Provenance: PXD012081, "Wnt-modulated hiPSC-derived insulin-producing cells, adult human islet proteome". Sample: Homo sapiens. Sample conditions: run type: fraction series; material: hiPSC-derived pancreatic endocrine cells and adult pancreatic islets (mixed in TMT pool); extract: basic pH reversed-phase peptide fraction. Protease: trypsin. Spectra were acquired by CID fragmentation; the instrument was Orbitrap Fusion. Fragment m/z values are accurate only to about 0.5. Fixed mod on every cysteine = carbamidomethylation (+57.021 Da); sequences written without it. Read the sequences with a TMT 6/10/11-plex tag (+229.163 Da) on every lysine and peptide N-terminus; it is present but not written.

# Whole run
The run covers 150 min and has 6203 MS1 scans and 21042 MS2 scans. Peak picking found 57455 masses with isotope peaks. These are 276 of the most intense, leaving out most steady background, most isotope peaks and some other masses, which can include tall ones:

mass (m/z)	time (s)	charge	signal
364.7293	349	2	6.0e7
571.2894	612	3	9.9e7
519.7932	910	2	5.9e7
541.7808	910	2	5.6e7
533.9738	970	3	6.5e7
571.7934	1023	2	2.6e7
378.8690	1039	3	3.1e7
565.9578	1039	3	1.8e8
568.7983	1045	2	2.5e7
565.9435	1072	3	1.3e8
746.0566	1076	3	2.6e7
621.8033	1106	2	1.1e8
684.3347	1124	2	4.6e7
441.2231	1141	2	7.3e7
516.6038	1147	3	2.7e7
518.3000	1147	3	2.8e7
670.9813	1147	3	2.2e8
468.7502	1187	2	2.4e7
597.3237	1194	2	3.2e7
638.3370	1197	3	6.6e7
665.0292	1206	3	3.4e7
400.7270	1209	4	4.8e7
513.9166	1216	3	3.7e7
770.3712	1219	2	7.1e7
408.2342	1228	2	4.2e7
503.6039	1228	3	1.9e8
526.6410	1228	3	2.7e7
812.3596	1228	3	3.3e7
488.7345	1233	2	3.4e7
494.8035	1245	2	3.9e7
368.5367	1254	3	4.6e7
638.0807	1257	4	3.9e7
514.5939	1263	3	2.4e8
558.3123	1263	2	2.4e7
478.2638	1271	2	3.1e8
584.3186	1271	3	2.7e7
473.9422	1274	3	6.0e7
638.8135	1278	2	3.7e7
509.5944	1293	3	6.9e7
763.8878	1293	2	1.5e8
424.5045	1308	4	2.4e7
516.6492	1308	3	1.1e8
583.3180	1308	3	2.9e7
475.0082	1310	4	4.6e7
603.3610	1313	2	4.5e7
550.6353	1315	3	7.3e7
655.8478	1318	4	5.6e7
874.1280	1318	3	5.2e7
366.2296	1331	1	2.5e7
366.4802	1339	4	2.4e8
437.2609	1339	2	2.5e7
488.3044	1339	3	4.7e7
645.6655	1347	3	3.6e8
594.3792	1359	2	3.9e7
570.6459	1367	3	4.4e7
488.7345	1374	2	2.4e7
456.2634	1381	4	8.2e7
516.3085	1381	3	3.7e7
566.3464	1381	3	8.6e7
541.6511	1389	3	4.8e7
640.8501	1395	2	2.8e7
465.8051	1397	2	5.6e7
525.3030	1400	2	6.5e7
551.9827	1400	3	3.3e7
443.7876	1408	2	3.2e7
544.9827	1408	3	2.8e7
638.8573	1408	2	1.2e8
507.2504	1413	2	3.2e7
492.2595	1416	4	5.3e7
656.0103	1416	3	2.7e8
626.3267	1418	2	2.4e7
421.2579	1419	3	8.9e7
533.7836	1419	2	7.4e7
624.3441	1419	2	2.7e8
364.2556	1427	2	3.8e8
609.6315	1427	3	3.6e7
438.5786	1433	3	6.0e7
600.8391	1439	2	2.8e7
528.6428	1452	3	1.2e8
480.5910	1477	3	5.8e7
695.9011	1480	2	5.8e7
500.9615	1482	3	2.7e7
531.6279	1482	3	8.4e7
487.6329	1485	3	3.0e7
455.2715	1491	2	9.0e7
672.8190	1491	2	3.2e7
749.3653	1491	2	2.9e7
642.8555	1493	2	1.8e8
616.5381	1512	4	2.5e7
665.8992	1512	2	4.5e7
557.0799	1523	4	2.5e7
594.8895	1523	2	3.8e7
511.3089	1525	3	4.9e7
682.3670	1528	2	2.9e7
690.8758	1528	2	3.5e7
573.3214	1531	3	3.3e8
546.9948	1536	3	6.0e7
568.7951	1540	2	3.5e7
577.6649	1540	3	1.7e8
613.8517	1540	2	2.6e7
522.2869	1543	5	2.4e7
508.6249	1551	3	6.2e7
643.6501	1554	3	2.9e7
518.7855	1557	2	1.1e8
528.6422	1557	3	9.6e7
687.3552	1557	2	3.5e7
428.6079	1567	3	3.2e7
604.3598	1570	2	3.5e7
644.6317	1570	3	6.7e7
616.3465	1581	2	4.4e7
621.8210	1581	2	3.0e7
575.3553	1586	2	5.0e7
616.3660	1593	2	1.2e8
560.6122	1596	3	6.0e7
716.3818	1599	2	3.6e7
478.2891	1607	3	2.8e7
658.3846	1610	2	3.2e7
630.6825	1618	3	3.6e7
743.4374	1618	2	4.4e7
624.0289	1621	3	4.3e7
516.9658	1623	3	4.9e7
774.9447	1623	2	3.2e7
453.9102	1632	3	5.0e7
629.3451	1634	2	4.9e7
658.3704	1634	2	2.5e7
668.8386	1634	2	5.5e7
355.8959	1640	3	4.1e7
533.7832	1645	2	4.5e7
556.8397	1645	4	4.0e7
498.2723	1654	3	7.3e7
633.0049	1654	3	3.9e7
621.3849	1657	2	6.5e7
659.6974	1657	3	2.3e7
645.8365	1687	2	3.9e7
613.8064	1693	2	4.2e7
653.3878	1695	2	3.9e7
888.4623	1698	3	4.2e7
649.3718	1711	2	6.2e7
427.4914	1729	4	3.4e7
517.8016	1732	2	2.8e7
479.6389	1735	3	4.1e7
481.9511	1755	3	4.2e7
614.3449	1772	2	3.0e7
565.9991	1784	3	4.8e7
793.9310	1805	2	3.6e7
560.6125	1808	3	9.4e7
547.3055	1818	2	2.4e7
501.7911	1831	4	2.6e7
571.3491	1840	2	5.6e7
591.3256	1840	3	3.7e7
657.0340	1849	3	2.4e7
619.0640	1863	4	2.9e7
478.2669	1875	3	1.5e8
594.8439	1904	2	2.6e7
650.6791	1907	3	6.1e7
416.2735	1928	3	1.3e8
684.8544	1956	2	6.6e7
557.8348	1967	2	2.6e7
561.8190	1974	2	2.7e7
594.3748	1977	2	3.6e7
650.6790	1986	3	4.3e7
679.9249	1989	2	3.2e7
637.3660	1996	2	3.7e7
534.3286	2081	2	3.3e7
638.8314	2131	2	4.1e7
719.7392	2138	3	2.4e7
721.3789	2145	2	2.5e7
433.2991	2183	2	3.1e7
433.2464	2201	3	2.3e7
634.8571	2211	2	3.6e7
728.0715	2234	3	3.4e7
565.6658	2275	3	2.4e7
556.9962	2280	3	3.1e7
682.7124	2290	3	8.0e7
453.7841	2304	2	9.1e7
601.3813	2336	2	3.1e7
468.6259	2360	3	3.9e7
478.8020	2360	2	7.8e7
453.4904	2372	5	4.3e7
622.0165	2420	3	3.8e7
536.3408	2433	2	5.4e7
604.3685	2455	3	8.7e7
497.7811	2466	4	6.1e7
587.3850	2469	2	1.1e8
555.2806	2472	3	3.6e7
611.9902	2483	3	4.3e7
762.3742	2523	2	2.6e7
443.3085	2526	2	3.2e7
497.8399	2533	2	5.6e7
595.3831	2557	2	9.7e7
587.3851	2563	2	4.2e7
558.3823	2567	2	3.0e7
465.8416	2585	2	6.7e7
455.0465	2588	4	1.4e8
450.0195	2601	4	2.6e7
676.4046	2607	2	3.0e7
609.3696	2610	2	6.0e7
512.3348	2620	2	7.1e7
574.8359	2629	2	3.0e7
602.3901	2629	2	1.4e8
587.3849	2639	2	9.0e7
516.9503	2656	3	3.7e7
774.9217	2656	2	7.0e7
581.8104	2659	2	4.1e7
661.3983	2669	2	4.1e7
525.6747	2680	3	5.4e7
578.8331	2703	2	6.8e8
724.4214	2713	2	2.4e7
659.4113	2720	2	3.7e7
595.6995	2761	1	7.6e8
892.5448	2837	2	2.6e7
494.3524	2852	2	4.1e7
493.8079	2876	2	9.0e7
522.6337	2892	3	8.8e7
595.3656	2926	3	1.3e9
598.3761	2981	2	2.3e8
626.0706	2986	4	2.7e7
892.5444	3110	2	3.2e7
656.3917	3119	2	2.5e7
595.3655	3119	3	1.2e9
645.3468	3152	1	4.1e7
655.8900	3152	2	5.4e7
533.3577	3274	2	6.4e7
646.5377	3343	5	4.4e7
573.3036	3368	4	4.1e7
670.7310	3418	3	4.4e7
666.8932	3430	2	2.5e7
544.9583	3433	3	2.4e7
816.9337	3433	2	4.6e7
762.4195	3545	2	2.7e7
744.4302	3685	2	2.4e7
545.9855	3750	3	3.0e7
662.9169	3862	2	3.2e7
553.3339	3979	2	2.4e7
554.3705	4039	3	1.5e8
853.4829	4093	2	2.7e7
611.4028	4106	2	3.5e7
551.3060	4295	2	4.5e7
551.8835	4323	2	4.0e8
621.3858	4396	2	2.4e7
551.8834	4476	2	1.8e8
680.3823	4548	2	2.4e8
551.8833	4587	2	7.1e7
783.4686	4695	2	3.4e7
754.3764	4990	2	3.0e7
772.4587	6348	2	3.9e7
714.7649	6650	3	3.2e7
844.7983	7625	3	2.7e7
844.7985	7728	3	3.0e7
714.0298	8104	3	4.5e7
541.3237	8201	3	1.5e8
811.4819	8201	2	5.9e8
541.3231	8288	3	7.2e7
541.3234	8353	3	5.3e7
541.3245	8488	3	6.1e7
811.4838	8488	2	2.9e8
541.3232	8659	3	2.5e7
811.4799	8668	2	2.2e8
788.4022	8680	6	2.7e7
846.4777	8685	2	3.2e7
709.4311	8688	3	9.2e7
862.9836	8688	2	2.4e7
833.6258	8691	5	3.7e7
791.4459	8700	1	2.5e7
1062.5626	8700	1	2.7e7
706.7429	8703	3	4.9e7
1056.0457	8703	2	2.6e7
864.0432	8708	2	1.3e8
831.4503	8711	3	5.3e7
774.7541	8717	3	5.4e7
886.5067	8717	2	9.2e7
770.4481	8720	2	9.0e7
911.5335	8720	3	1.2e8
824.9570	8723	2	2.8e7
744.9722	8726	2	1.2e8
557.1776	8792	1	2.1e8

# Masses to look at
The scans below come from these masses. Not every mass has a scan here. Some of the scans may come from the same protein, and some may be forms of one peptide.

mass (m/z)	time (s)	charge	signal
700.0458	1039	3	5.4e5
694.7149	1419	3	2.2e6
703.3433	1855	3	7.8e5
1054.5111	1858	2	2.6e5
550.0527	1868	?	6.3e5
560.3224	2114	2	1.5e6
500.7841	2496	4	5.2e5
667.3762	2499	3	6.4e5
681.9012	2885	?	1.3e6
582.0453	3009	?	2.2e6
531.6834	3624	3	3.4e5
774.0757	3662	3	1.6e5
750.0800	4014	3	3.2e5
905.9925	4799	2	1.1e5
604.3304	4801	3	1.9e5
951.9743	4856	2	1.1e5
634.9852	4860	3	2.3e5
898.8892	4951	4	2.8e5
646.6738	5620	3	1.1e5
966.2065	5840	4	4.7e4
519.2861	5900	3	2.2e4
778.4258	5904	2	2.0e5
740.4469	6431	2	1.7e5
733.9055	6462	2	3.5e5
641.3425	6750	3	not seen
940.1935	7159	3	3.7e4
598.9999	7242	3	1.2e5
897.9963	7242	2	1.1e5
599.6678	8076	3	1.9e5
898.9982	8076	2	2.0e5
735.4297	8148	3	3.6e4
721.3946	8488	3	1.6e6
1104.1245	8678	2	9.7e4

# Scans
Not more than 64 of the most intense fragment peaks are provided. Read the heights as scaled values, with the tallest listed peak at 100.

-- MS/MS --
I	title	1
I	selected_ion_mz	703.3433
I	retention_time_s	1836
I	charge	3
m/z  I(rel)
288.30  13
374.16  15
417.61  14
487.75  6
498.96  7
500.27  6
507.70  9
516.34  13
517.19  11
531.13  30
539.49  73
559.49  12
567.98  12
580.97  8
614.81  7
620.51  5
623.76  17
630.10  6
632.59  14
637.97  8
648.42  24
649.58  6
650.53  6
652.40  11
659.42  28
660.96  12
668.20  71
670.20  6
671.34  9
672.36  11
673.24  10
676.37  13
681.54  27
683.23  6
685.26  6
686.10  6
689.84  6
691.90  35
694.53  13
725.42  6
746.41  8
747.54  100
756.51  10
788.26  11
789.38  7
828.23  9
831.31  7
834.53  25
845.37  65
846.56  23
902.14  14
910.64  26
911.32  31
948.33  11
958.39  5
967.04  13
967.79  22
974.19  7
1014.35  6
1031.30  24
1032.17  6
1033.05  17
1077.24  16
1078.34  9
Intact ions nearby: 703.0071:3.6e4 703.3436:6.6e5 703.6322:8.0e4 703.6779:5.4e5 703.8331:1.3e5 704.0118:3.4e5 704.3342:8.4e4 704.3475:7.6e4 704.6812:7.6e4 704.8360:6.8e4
ID: AM[+15.9949]SLVSNEGEGEQNEIR
Estimated probability: 99%
Fragment ions: 288.30 -> y2; 531.13 -> y4; 659.42 -> y5; 788.26 -> y6; 845.37 -> y7; 487.75 -> y8^2; 516.34 -> y9^2; 580.97 -> y10^2; 637.97 -> y11^2; 681.54 -> y12^2; 648.42 -> b4; 747.54 -> b5; 834.53 -> b6; 539.49 -> b8^2; 567.98 -> b9^2; 632.59 -> b10^2; 660.96 -> b11^2; 725.42 -> b12^2; 911.32 -> b15^2; 967.79 -> b16^2; 902.14 -> b15-H2O^2; 620.51 -> a4; 649.58 -> b4 M+1

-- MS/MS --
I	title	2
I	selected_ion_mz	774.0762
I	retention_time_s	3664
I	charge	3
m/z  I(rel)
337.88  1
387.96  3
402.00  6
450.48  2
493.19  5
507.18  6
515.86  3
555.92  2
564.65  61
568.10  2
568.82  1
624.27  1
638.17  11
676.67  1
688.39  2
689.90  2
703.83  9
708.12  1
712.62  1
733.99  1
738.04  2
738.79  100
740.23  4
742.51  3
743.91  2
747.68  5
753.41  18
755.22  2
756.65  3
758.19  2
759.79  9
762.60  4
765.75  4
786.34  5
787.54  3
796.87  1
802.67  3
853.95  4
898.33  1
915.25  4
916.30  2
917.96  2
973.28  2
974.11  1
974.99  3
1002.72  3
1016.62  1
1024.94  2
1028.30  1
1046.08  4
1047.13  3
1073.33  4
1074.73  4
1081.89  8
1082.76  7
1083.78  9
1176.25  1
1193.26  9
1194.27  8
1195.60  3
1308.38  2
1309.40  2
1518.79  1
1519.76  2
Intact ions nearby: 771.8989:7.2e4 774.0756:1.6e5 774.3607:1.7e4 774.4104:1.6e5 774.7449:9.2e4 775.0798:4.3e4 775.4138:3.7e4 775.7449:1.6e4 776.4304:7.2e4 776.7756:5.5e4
ID: SKQPLDFMEGNQNTPR
Estimated probability: 99%
Fragment ions: 786.34 -> y7; 915.25 -> y8; 1193.26 -> y10; 1308.38 -> y11; 759.79 -> y13^2; 564.65 -> b6^2; 638.17 -> b7^2; 703.83 -> b8^2; 1024.94 -> b14^2; 1073.33 -> b15^2; 916.30 -> y8 M+1; 1194.27 -> y10 M+1; 1309.40 -> y11 M+1

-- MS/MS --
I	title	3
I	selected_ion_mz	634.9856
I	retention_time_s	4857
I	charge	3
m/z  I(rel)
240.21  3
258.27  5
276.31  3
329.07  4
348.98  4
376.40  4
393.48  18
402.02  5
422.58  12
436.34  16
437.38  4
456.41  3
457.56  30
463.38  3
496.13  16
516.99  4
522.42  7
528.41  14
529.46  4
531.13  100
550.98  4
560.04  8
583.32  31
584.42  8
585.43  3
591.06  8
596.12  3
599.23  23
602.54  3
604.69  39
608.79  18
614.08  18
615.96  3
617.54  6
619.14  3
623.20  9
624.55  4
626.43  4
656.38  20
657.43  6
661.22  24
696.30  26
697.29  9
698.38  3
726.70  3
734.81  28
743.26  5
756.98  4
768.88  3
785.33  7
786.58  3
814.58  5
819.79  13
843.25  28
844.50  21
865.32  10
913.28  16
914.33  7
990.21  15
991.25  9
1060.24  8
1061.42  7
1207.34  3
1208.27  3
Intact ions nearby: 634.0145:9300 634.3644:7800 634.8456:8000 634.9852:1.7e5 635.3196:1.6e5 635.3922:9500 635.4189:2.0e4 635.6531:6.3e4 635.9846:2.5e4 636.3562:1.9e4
ID: QVAQEQFFLM[+15.9949]CTR
Estimated probability: 99%
Fragment ions: 276.31 -> y2; 436.34 -> y3; 583.32 -> y4; 696.30 -> y5; 843.25 -> y6; 422.58 -> y6^2; 990.21 -> y7; 496.13 -> y7^2; 560.04 -> y8^2; 624.55 -> y9^2; 528.41 -> b3; 656.38 -> b4; 785.33 -> b5; 393.48 -> b5^2; 913.28 -> b6; 457.56 -> b6^2; 531.13 -> b7^2; 604.69 -> b8^2; 661.22 -> b9^2; 734.81 -> b10^2; 814.58 -> b11^2; 865.32 -> b12^2; 437.38 -> y3 M+1; 529.46 -> b3 M+1; 584.42 -> y4 M+1; 657.43 -> b4 M+1; 697.29 -> y5 M+1; 914.33 -> b6 M+1; 991.25 -> y7 M+1

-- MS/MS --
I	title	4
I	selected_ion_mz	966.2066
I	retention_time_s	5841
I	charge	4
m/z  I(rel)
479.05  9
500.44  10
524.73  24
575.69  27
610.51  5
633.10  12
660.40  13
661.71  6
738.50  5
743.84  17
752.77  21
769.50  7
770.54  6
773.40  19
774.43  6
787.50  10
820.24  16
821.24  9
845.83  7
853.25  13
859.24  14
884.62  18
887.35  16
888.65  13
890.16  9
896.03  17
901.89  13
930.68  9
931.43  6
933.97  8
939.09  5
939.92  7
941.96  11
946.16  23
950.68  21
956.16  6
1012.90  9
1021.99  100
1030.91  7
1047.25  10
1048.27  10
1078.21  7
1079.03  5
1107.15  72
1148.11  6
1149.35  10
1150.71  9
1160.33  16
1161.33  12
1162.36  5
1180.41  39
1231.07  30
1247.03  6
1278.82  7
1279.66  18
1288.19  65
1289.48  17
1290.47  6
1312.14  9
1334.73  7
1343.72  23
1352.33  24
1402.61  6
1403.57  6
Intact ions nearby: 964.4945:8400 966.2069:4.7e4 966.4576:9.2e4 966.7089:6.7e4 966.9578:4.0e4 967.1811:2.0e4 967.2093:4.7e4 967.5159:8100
ID: GGGVCINCLQNTM[+15.9949]GINCETCIDGYYRPHK
Estimated probability: 99%
Fragment ions: 1149.35 -> y7; 769.50 -> y10^2; 884.62 -> y12^2; 1078.21 -> y15^2; 1180.41 -> y17^2; 939.09 -> y21^3; 660.40 -> b5; 773.40 -> b6; 887.35 -> b7; 1047.25 -> b8; 1160.33 -> b9; 1402.61 -> b11; 1048.27 -> b17^2; 774.43 -> b6 M+1; 1161.33 -> b9 M+1; 1403.57 -> b11 M+1

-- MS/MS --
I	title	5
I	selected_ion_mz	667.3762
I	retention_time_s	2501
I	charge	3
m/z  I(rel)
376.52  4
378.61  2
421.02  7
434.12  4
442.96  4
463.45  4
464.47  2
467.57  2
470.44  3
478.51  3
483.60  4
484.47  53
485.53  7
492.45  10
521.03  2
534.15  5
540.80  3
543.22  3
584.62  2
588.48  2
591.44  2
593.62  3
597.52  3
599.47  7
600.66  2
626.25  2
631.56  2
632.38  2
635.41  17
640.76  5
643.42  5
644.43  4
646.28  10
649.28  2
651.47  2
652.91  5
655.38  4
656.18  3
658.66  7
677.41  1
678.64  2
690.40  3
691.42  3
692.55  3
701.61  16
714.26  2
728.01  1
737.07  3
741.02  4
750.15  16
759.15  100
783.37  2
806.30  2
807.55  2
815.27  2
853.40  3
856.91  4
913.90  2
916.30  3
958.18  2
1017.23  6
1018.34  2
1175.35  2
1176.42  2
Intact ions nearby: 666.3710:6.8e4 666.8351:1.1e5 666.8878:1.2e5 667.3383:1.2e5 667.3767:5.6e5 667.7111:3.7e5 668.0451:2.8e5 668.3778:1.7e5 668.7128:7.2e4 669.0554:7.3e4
ID: RIFHTVTTTDDPVIR
Estimated probability: 99%
Fragment ions: 484.47 -> y4; 599.47 -> y5; 646.28 -> b3; 492.45 -> b6^2; 701.61 -> b10^2; 759.15 -> b11^2; 856.91 -> b13^2; 750.15 -> b11-H2O^2; 485.53 -> y4 M+1; 600.66 -> y5 M+1

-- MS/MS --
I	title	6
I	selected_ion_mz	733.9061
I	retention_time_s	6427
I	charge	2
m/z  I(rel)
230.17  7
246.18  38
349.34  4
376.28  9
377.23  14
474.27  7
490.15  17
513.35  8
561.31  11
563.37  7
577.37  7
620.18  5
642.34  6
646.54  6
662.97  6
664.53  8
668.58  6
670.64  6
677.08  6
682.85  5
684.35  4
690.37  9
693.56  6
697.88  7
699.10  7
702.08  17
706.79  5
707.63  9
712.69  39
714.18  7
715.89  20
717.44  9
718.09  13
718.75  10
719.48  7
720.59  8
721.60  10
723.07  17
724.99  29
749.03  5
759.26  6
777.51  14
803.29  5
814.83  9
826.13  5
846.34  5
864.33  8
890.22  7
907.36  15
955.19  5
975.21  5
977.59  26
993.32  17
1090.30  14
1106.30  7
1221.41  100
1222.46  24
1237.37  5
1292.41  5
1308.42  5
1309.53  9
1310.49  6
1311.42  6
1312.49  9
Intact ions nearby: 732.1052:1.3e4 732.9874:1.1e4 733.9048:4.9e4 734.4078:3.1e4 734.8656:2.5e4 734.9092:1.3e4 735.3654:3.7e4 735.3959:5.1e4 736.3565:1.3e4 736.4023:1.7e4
ID: FISSLSEIDAR
Estimated probability: 99%
Fragment ions: 246.18 -> y2; 474.27 -> y4; 690.37 -> y6; 803.29 -> y7; 977.59 -> y9; 377.23 -> b1; 490.15 -> b2; 577.37 -> b3; 664.53 -> b4; 777.51 -> b5; 864.33 -> b6; 993.32 -> b7; 1221.41 -> b9; 646.54 -> b4-H2O; 846.34 -> b6-H2O; 349.34 -> a1; 724.99 -> precursor-H2O^2; 1222.46 -> b9 M+1

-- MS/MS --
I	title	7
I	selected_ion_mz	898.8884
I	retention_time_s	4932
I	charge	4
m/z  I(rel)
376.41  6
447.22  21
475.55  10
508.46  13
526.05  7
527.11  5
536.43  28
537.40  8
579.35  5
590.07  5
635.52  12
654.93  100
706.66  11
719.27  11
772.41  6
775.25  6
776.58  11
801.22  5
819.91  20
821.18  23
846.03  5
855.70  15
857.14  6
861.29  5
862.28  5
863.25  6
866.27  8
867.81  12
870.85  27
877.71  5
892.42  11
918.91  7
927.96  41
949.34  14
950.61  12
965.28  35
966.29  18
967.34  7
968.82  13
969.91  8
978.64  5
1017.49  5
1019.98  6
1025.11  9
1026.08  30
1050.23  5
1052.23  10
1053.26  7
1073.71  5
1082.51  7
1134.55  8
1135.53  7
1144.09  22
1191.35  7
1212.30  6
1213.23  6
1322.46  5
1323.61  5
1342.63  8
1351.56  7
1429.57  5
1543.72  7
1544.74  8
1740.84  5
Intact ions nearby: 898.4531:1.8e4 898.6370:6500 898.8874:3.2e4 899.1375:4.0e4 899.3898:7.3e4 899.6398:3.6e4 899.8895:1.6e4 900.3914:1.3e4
ID: DYPTCVSCGCNPVGSASDEPCTGPCVCK
Estimated probability: 99%
Fragment ions: 376.41 -> y1; 536.43 -> y2; 635.52 -> y3; 892.42 -> y5; 447.22 -> y5^2; 949.34 -> y6; 475.55 -> y6^2; 526.05 -> y7^2; 719.27 -> y10^2; 776.58 -> y11^2; 819.91 -> y12^2; 855.70 -> y13^2; 1082.51 -> y18^2; 1191.35 -> y20^2; 508.46 -> b2; 866.27 -> b5; 965.28 -> b6; 1429.57 -> b10; 1543.72 -> b11; 821.18 -> b12^2; 1073.71 -> y18-H2O^2; 1134.55 -> b19-H2O^2; 968.82 -> b16-H2O^2 or y16-NH3^2; 537.40 -> y2 M+1; 966.29 -> b6 M+1; 1544.74 -> b11 M+1

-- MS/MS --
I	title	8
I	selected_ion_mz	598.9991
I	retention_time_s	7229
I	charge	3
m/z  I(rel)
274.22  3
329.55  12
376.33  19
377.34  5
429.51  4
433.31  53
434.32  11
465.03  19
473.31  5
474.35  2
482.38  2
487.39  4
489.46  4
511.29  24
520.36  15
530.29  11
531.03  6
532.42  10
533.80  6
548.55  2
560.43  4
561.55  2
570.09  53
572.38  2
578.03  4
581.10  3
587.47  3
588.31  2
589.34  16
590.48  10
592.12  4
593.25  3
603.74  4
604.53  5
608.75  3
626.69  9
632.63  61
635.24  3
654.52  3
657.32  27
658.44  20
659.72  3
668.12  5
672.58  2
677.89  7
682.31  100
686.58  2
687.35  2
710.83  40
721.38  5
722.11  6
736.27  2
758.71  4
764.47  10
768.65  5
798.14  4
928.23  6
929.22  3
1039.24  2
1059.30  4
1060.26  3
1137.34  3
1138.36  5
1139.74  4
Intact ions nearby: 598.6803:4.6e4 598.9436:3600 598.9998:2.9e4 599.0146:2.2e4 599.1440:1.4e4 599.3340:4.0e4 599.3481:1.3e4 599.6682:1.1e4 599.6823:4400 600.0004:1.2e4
ID: IGEQAEAMFGVGK
Estimated probability: 99%
Fragment ions: 376.33 -> y1; 433.31 -> y2; 532.42 -> y3; 589.34 -> y4; 570.09 -> y9^2; 657.32 -> b4; 465.03 -> b7^2; 530.29 -> b8^2; 632.63 -> b10^2; 682.31 -> b11^2; 710.83 -> b12^2; 572.38 -> y4-NH3; 511.29 -> b3-H2O; 377.34 -> y1 M+1

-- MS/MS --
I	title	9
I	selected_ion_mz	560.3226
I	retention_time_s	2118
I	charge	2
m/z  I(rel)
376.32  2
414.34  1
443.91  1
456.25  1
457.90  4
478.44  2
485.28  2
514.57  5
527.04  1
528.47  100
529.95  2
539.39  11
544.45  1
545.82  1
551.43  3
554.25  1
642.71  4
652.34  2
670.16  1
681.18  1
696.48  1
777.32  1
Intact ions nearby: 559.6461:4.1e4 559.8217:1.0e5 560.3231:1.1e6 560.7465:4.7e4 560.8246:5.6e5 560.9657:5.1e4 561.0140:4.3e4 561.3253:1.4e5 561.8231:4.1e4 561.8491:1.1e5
ID: ILGEVGM[+15.9949]R
Estimated probability: 90%
Fragment ions: 478.44 -> y4; 551.43 -> precursor-H2O^2

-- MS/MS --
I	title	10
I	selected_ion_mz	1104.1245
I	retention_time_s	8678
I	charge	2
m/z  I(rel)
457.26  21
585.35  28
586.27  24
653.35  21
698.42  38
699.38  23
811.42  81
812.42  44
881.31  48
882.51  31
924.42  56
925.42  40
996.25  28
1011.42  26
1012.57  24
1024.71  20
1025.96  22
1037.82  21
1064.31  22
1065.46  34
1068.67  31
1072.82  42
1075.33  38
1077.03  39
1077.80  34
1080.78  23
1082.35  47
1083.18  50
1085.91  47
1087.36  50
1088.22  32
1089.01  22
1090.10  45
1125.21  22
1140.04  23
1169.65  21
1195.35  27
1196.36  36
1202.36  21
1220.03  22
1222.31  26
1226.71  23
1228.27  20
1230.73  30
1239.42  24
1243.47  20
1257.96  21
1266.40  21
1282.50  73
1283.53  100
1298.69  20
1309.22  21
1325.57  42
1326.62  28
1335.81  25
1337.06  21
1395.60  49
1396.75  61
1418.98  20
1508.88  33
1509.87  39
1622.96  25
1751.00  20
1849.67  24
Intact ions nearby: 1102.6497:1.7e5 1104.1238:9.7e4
ID: QVQLLISAQ[+0.9840]DVENYK
Estimated probability: 70%
Could also be: QVQLLISAQDVENYK as its M+1 isotope [20%]
Fragment ions (top candidate): 653.35 -> y3; 881.31 -> y5; 996.25 -> y6; 1196.36 -> y8; 1283.53 -> y9; 1396.75 -> y10; 1509.87 -> y11; 1622.96 -> y12; 1751.00 -> y13; 1849.67 -> y14; 457.26 -> b2; 585.35 -> b3; 698.42 -> b4; 811.42 -> b5; 924.42 -> b6; 1011.42 -> b7; 1082.35 -> b8; 1298.69 -> a10; 699.38 -> b4 M+1; 812.42 -> b5 M+1; 882.51 -> y5 M+1; 925.42 -> b6 M+1

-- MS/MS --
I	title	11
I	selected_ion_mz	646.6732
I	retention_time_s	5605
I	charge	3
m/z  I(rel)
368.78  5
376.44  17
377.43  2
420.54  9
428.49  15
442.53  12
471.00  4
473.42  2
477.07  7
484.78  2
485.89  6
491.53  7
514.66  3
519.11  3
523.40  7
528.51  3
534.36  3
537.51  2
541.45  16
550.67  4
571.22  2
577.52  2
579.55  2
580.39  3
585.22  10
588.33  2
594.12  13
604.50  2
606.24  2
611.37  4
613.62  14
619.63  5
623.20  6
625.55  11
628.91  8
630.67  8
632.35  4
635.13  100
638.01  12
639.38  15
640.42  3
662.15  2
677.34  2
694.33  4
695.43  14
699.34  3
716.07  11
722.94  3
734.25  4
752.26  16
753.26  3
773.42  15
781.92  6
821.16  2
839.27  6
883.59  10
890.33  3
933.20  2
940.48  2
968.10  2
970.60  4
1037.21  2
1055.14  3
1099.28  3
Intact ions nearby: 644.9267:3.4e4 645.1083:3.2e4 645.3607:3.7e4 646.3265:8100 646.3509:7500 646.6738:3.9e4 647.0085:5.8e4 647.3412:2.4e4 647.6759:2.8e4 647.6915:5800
ID: VVPNPFSESGGDM[+15.9949]K
Estimated probability: 99%
Fragment ions: 376.44 -> y1; 523.40 -> y2; 695.43 -> y4; 752.26 -> y5; 420.54 -> y6^2; 528.51 -> y8^2; 428.49 -> b2; 639.38 -> b4; 883.59 -> b6; 442.53 -> b6^2; 970.60 -> b7; 485.89 -> b7^2; 594.12 -> b9^2; 781.92 -> b13^2; 677.34 -> y4-H2O; 541.45 -> b8-H2O^2; 613.62 -> b10-H2O^2; 377.43 -> y1 M+1; 640.42 -> b4 M+1; 753.26 -> y5 M+1

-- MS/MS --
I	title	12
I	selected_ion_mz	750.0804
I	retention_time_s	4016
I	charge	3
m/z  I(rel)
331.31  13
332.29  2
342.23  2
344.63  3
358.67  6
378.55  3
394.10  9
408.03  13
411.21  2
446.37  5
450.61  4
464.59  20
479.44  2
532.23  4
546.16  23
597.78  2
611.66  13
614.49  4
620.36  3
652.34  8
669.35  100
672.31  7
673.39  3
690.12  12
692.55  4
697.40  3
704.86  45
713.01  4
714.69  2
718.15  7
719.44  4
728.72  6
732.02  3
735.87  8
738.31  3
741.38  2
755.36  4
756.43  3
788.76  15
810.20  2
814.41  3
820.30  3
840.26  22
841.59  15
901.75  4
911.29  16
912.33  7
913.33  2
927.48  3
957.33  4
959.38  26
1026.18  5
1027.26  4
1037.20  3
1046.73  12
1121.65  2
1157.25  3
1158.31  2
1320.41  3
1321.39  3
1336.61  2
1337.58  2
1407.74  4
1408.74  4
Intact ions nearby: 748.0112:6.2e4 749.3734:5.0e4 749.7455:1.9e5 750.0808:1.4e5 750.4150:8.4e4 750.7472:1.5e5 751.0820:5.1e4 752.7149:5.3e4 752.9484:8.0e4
ID: KQVIYMDAPAPEN[+0.9840]GVR as its M+1 isotope
Estimated probability: 80%
Fragment ions: 331.31 -> y3; 672.31 -> y6; 840.26 -> y8; 911.29 -> y9; 1320.41 -> y12; 814.41 -> b3; 408.03 -> b3^2; 927.48 -> b4; 464.59 -> b4^2; 546.16 -> b5^2; 611.66 -> b6^2; 1336.61 -> b7; 669.35 -> b7^2; 1407.74 -> b8; 704.86 -> b8^2; 788.76 -> b10^2; 959.38 -> b13^2; 1037.20 -> b15^2; 697.40 -> b2-H2O; 673.39 -> y6 M+1; 912.33 -> y9 M+1; 1321.39 -> y12 M+1; 1337.58 -> b7 M+1; 1408.74 -> b8 M+1

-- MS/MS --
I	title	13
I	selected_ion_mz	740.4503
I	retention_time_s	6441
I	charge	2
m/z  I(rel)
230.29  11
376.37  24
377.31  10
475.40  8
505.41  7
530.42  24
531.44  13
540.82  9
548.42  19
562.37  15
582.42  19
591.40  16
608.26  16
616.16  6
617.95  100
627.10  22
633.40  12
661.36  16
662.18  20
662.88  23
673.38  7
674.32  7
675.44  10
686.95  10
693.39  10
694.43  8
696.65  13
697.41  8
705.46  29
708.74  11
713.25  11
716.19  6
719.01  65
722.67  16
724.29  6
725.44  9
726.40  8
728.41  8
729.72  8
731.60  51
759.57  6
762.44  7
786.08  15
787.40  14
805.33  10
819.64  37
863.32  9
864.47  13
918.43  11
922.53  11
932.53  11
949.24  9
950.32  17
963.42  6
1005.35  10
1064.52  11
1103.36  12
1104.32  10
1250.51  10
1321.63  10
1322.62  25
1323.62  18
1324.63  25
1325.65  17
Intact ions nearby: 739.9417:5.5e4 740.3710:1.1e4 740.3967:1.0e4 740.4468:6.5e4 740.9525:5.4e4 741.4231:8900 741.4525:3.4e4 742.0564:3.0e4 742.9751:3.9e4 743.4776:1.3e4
ID: FGNIGSLSVK
Estimated probability: 99%
Fragment ions: 376.37 -> y1; 475.40 -> y2; 562.37 -> y3; 675.44 -> y4; 762.44 -> y5; 819.64 -> y6; 932.53 -> y7; 377.31 -> b1; 548.42 -> b3; 661.36 -> b4; 530.42 -> b3-H2O; 633.40 -> a4; 731.60 -> precursor-H2O^2

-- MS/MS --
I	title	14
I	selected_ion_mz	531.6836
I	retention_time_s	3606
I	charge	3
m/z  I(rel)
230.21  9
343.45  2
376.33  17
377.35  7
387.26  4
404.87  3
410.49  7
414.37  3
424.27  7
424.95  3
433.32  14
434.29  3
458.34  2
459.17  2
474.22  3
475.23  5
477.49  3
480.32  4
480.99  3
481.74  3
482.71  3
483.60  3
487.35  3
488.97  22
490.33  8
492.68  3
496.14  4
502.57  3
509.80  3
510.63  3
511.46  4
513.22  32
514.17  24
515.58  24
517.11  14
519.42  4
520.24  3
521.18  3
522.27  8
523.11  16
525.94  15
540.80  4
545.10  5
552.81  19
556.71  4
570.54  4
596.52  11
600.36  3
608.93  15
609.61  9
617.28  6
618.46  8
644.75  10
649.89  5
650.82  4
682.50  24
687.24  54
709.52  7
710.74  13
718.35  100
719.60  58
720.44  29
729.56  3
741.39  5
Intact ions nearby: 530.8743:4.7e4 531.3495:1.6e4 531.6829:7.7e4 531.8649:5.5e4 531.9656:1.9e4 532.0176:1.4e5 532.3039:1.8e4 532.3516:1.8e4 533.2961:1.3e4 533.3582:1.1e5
ID: FLKEQIK
Estimated probability: 90%
Fragment ions: 376.33 -> y1; 608.93 -> y6^2; 490.33 -> b2; 488.97 -> b4^2; 609.61 -> b6^2; 552.81 -> b5^2 or y5^2; 525.94 -> precursor-H2O^3

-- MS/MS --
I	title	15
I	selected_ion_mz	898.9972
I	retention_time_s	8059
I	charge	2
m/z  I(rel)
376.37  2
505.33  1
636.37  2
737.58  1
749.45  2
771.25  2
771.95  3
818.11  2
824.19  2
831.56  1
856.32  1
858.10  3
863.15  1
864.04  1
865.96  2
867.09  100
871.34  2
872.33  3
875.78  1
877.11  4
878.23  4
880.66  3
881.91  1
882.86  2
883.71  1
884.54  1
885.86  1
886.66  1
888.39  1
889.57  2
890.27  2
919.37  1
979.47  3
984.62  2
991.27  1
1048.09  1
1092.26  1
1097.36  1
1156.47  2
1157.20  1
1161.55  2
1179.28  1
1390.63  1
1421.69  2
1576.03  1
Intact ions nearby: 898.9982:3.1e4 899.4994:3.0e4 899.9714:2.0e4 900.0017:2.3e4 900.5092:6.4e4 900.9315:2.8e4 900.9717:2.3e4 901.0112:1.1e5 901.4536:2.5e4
ID: LQM[+15.9949]SITEIMEK
Estimated probability: 90%
Fragment ions: 376.37 -> y1; 749.45 -> y4; 979.47 -> y6

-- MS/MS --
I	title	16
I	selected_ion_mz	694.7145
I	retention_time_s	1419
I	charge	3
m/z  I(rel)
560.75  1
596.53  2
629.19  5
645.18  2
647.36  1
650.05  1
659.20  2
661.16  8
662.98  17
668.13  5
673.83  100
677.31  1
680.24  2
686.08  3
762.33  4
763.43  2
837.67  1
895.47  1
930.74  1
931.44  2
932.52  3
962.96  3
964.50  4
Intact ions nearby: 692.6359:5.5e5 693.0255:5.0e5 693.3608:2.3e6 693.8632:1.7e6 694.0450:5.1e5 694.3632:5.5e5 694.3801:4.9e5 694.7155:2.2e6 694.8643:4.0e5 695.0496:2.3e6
ID: DGNM[+15.9949]QTAKPSAMK
Estimated probability: 85%
Fragment ions: 762.33 -> y5; 662.98 -> b4; 763.43 -> y5 M+1

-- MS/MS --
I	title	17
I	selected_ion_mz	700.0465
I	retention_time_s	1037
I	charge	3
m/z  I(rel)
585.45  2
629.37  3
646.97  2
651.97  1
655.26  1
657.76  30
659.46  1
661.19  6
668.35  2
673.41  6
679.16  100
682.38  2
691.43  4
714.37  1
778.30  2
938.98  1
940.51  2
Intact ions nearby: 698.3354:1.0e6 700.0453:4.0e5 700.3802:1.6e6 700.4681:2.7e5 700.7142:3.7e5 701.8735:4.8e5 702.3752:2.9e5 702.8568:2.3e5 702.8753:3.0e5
ID: DGNM[+15.9949]QTAKPSAM[+15.9949]K
Estimated probability: 60%
Fragment ions: 661.19 -> b8^2

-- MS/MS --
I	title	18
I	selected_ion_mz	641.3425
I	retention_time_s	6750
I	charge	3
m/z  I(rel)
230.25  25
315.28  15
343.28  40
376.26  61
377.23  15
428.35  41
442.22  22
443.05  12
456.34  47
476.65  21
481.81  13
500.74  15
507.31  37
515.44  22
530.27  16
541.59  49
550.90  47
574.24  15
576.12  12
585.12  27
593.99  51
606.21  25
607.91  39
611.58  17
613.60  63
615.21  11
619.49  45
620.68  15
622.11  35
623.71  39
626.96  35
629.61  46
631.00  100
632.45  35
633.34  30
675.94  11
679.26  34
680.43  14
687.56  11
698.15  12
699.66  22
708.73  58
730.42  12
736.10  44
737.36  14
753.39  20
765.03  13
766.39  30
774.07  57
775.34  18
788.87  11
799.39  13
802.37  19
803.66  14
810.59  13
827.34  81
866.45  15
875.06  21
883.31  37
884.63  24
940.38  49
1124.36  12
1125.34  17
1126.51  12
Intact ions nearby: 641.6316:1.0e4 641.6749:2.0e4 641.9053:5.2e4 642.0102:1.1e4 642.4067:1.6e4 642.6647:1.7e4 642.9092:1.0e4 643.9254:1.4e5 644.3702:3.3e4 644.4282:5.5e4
Compared with scan 11, the neutral mass is about 15.99 Da lighter. Recurring here: that scan's b2, b6 and y1. Moved by the same mass, divided by the ion's charge: scan 11's b13^2 to 774.07, y2 to 507.31, y4 to 679.26, y5 to 736.10.
ID: VVPNPFSESGGDMK
Estimated probability: 99%
Fragment ions: 376.26 -> y1; 507.31 -> y2; 622.11 -> y3; 679.26 -> y4; 736.10 -> y5; 428.35 -> b2; 883.31 -> b6; 708.73 -> b12^2; 774.07 -> b13^2; 866.45 -> b6-NH3; 476.65 -> y7^2 or b7-H2O^2; 593.99 -> y9^2 or b9^2; 377.23 -> y1 M+1; 680.43 -> y4 M+1

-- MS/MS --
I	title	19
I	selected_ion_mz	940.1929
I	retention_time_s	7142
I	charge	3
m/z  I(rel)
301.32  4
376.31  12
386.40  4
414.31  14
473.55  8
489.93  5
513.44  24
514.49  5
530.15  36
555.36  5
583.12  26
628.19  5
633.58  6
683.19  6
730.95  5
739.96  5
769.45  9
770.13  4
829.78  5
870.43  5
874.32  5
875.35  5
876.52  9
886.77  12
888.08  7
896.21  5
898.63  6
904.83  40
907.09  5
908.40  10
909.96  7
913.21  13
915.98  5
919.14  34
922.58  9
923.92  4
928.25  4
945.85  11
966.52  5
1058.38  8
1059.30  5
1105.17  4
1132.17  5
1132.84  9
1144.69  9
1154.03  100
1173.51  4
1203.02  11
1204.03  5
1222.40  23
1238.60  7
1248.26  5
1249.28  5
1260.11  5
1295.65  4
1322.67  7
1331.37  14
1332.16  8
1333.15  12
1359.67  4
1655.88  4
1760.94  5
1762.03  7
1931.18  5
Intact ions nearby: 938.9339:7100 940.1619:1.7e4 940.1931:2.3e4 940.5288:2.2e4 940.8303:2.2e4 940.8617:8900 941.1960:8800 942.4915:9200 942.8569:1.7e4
ID: AIVPPYSLCQTGEDLPKDK
Estimated probability: 99%
Fragment ions: 376.31 -> y1; 945.85 -> y4; 473.55 -> y4^2; 530.15 -> y5^2; 1359.67 -> y8; 1105.17 -> y15^2; 1154.03 -> y16^2; 769.45 -> y16^3; 1203.02 -> y17^2; 301.32 -> b1; 414.31 -> b2; 513.44 -> b3; 870.43 -> b6; 1760.94 -> b14; 1222.40 -> b18^2; 922.58 -> y12-H2O^2; 1144.69 -> y16-H2O^2; 386.40 -> a2; 514.49 -> b3 M+1

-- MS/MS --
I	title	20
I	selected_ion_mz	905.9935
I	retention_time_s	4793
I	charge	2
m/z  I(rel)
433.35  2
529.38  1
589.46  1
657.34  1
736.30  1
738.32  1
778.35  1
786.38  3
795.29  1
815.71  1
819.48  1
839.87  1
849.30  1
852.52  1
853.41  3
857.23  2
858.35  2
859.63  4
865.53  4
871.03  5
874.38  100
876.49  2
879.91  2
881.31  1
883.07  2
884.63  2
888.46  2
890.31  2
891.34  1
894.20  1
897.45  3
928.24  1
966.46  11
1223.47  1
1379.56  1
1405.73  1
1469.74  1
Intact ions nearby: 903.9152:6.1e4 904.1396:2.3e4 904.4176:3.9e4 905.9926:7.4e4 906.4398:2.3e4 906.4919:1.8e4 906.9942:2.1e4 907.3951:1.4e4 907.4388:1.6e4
ID: IGEQAEAM[+15.9949]FGVGK
Estimated probability: 90%
Fragment ions: 433.35 -> y2; 857.23 -> b6; 865.53 -> y6-H2O

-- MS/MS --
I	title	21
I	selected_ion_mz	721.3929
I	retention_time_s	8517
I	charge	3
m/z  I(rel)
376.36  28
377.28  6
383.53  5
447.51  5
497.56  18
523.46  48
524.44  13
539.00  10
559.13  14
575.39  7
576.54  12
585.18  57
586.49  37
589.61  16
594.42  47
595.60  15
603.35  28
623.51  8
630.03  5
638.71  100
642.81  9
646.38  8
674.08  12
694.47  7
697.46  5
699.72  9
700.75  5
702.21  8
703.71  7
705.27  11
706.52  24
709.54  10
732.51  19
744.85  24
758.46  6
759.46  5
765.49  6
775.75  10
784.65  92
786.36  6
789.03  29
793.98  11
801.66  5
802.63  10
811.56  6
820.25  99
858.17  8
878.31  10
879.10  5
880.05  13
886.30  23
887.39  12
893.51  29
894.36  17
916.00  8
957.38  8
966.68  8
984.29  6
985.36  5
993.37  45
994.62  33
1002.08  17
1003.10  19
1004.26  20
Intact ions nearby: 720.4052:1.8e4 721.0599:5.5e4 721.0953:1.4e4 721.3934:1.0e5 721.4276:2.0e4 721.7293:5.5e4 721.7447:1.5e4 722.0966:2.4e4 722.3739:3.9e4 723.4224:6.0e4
ID: HVLDALDPN[+0.9840]AYEAFK
Estimated probability: 90%
Fragment ions: 376.36 -> y1; 523.46 -> y2; 594.42 -> y3; 585.18 -> y8^2; 642.81 -> y9^2; 699.72 -> y10^2; 694.47 -> b4; 765.49 -> b5; 993.37 -> b7; 497.56 -> b7^2; 603.35 -> b9^2; 638.71 -> b10^2; 784.65 -> b12^2; 820.25 -> b13^2; 706.52 -> y4-NH3; 377.28 -> y1 M+1; 524.44 -> y2 M+1; 595.60 -> y3 M+1

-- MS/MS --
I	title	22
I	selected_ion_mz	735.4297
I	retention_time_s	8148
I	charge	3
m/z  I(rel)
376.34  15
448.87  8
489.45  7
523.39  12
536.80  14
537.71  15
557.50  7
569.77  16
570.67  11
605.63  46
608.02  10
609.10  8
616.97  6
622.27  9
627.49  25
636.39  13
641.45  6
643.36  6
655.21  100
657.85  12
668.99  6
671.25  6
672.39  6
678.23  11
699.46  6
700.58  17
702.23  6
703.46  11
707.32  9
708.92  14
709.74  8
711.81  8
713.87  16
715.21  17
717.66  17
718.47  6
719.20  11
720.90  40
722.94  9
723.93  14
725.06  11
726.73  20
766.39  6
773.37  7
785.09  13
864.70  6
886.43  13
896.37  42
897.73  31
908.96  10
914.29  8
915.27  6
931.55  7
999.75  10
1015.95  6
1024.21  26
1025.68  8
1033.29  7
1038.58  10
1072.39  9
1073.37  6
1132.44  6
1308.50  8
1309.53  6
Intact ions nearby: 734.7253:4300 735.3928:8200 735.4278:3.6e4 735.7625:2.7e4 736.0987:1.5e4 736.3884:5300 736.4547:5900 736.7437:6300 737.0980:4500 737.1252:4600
ID: KIYCDAVPYLFK
Estimated probability: 99%
Fragment ions: 376.34 -> y1; 523.39 -> y2; 636.39 -> y3; 448.87 -> y5^2; 700.58 -> b2; 569.77 -> b5^2; 605.63 -> b6^2; 655.21 -> b7^2; 703.46 -> b8^2; 785.09 -> b9^2

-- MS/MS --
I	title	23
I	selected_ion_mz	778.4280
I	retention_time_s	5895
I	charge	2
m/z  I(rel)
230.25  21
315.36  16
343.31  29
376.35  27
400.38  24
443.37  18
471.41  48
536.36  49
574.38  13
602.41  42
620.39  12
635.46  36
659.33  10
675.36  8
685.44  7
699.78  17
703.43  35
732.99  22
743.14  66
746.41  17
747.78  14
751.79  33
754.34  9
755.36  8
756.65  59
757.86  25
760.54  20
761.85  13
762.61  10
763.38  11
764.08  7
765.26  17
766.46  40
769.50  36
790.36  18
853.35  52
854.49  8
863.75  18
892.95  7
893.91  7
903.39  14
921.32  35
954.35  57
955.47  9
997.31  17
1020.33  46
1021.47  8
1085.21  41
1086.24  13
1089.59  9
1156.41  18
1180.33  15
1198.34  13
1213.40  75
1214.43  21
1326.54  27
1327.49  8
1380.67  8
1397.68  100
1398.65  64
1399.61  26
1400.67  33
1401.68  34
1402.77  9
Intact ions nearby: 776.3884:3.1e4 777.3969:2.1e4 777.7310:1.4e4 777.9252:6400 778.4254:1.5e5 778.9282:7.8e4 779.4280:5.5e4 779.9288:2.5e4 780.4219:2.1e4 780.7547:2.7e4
ID: LGAMTSMVCK
Estimated probability: 99%
Fragment ions: 376.35 -> y1; 536.36 -> y2; 635.46 -> y3; 766.46 -> y4; 853.35 -> y5; 954.35 -> y6; 1156.41 -> y8; 1213.40 -> y9; 343.31 -> b1; 400.38 -> b2; 471.41 -> b3; 602.41 -> b4; 703.43 -> b5; 790.36 -> b6; 921.32 -> b7; 1020.33 -> b8; 685.44 -> b5-H2O; 903.39 -> b7-H2O; 315.36 -> a1; 443.37 -> a3; 574.38 -> a4; 675.36 -> a5; 769.50 -> precursor-H2O^2; 854.49 -> y5 M+1; 955.47 -> y6 M+1; 1021.47 -> b8 M+1; 1214.43 -> y9 M+1

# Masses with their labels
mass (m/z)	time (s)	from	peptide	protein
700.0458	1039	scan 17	DGNM[+15.9949]QTAKPSAM[+15.9949]K (uncertain)	LIG3, if the peptide is right
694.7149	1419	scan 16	DGNM[+15.9949]QTAKPSAMK	LIG3
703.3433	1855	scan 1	AM[+15.9949]SLVSNEGEGEQNEIR	ITPR3
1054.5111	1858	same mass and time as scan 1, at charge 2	AM[+15.9949]SLVSNEGEGEQNEIR	ITPR3
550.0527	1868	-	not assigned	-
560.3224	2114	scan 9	ILGEVGM[+15.9949]R	PXDN
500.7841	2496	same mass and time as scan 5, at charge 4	RIFHTVTTTDDPVIR	EIF3D
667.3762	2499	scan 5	RIFHTVTTTDDPVIR	EIF3D
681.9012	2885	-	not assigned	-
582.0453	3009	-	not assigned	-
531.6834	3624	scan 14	FLKEQIK	SSB
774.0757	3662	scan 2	SKQPLDFMEGNQNTPR	PLCL1
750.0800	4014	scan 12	KQVIYMDAPAPEN[+0.9840]GVR as its M+1 isotope (uncertain)	LAMA1, if the peptide is right
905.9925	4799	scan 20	IGEQAEAM[+15.9949]FGVGK	ITPR3
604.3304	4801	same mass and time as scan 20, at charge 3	IGEQAEAM[+15.9949]FGVGK	ITPR3
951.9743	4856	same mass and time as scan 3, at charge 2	QVAQEQFFLM[+15.9949]CTR	USP9X
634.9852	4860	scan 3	QVAQEQFFLM[+15.9949]CTR	USP9X
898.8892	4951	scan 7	DYPTCVSCGCNPVGSASDEPCTGPCVCK	LAMA1
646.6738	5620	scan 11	VVPNPFSESGGDM[+15.9949]K	LIG3
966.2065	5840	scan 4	GGGVCINCLQNTM[+15.9949]GINCETCIDGYYRPHK	LAMA1
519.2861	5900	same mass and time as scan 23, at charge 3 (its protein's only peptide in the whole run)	LGAMTSMVCK	RBKS (rests on one peptide)
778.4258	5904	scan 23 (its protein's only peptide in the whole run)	LGAMTSMVCK	RBKS (rests on one peptide)
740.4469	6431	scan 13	FGNIGSLSVK	LAMA1
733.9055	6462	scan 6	FISSLSEIDAR	MAB21L2
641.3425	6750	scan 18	VVPNPFSESGGDMK	LIG3
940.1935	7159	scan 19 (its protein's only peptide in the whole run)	AIVPPYSLCQTGEDLPKDK	OTUD4 (rests on one peptide)
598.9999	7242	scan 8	IGEQAEAMFGVGK	ITPR3
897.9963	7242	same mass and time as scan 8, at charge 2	IGEQAEAMFGVGK	ITPR3
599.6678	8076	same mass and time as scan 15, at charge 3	LQM[+15.9949]SITEIMEK	LAMA1
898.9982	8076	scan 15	LQM[+15.9949]SITEIMEK	LAMA1
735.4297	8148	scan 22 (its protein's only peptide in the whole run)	KIYCDAVPYLFK	L3MBTL2 (rests on one peptide)
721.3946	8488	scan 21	HVLDALDPN[+0.9840]AYEAFK	LIG3
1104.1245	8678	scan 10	QVQLLISAQ[+0.9840]DVENYK (modification uncertain)	ITPR3

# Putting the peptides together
- Scans 1, 8, 10 and 20: 3 peptides of Inositol 1,4,5-trisphosphate-gated calcium channel ITPR3 (ITPR3, Q14573). These scans cover residues 1028-1040, 1094-1108 and 2607-2623 of its 2671 residues.
- Scans 4, 7, 13 and 15: 4 peptides of Laminin subunit alpha-1 (LAMA1, P25391). These scans cover residues 357-385, 447-474, 1664-1674 and 2209-2218 of its 3075 residues. Scan 12 may belong here too.
- Scans 11, 16, 18 and 21: 3 peptides of DNA ligase 3 (LIG3, P49916). These scans cover residues 122-135, 428-442 and 891-903 of its 1009 residues. Scan 17 may belong here too.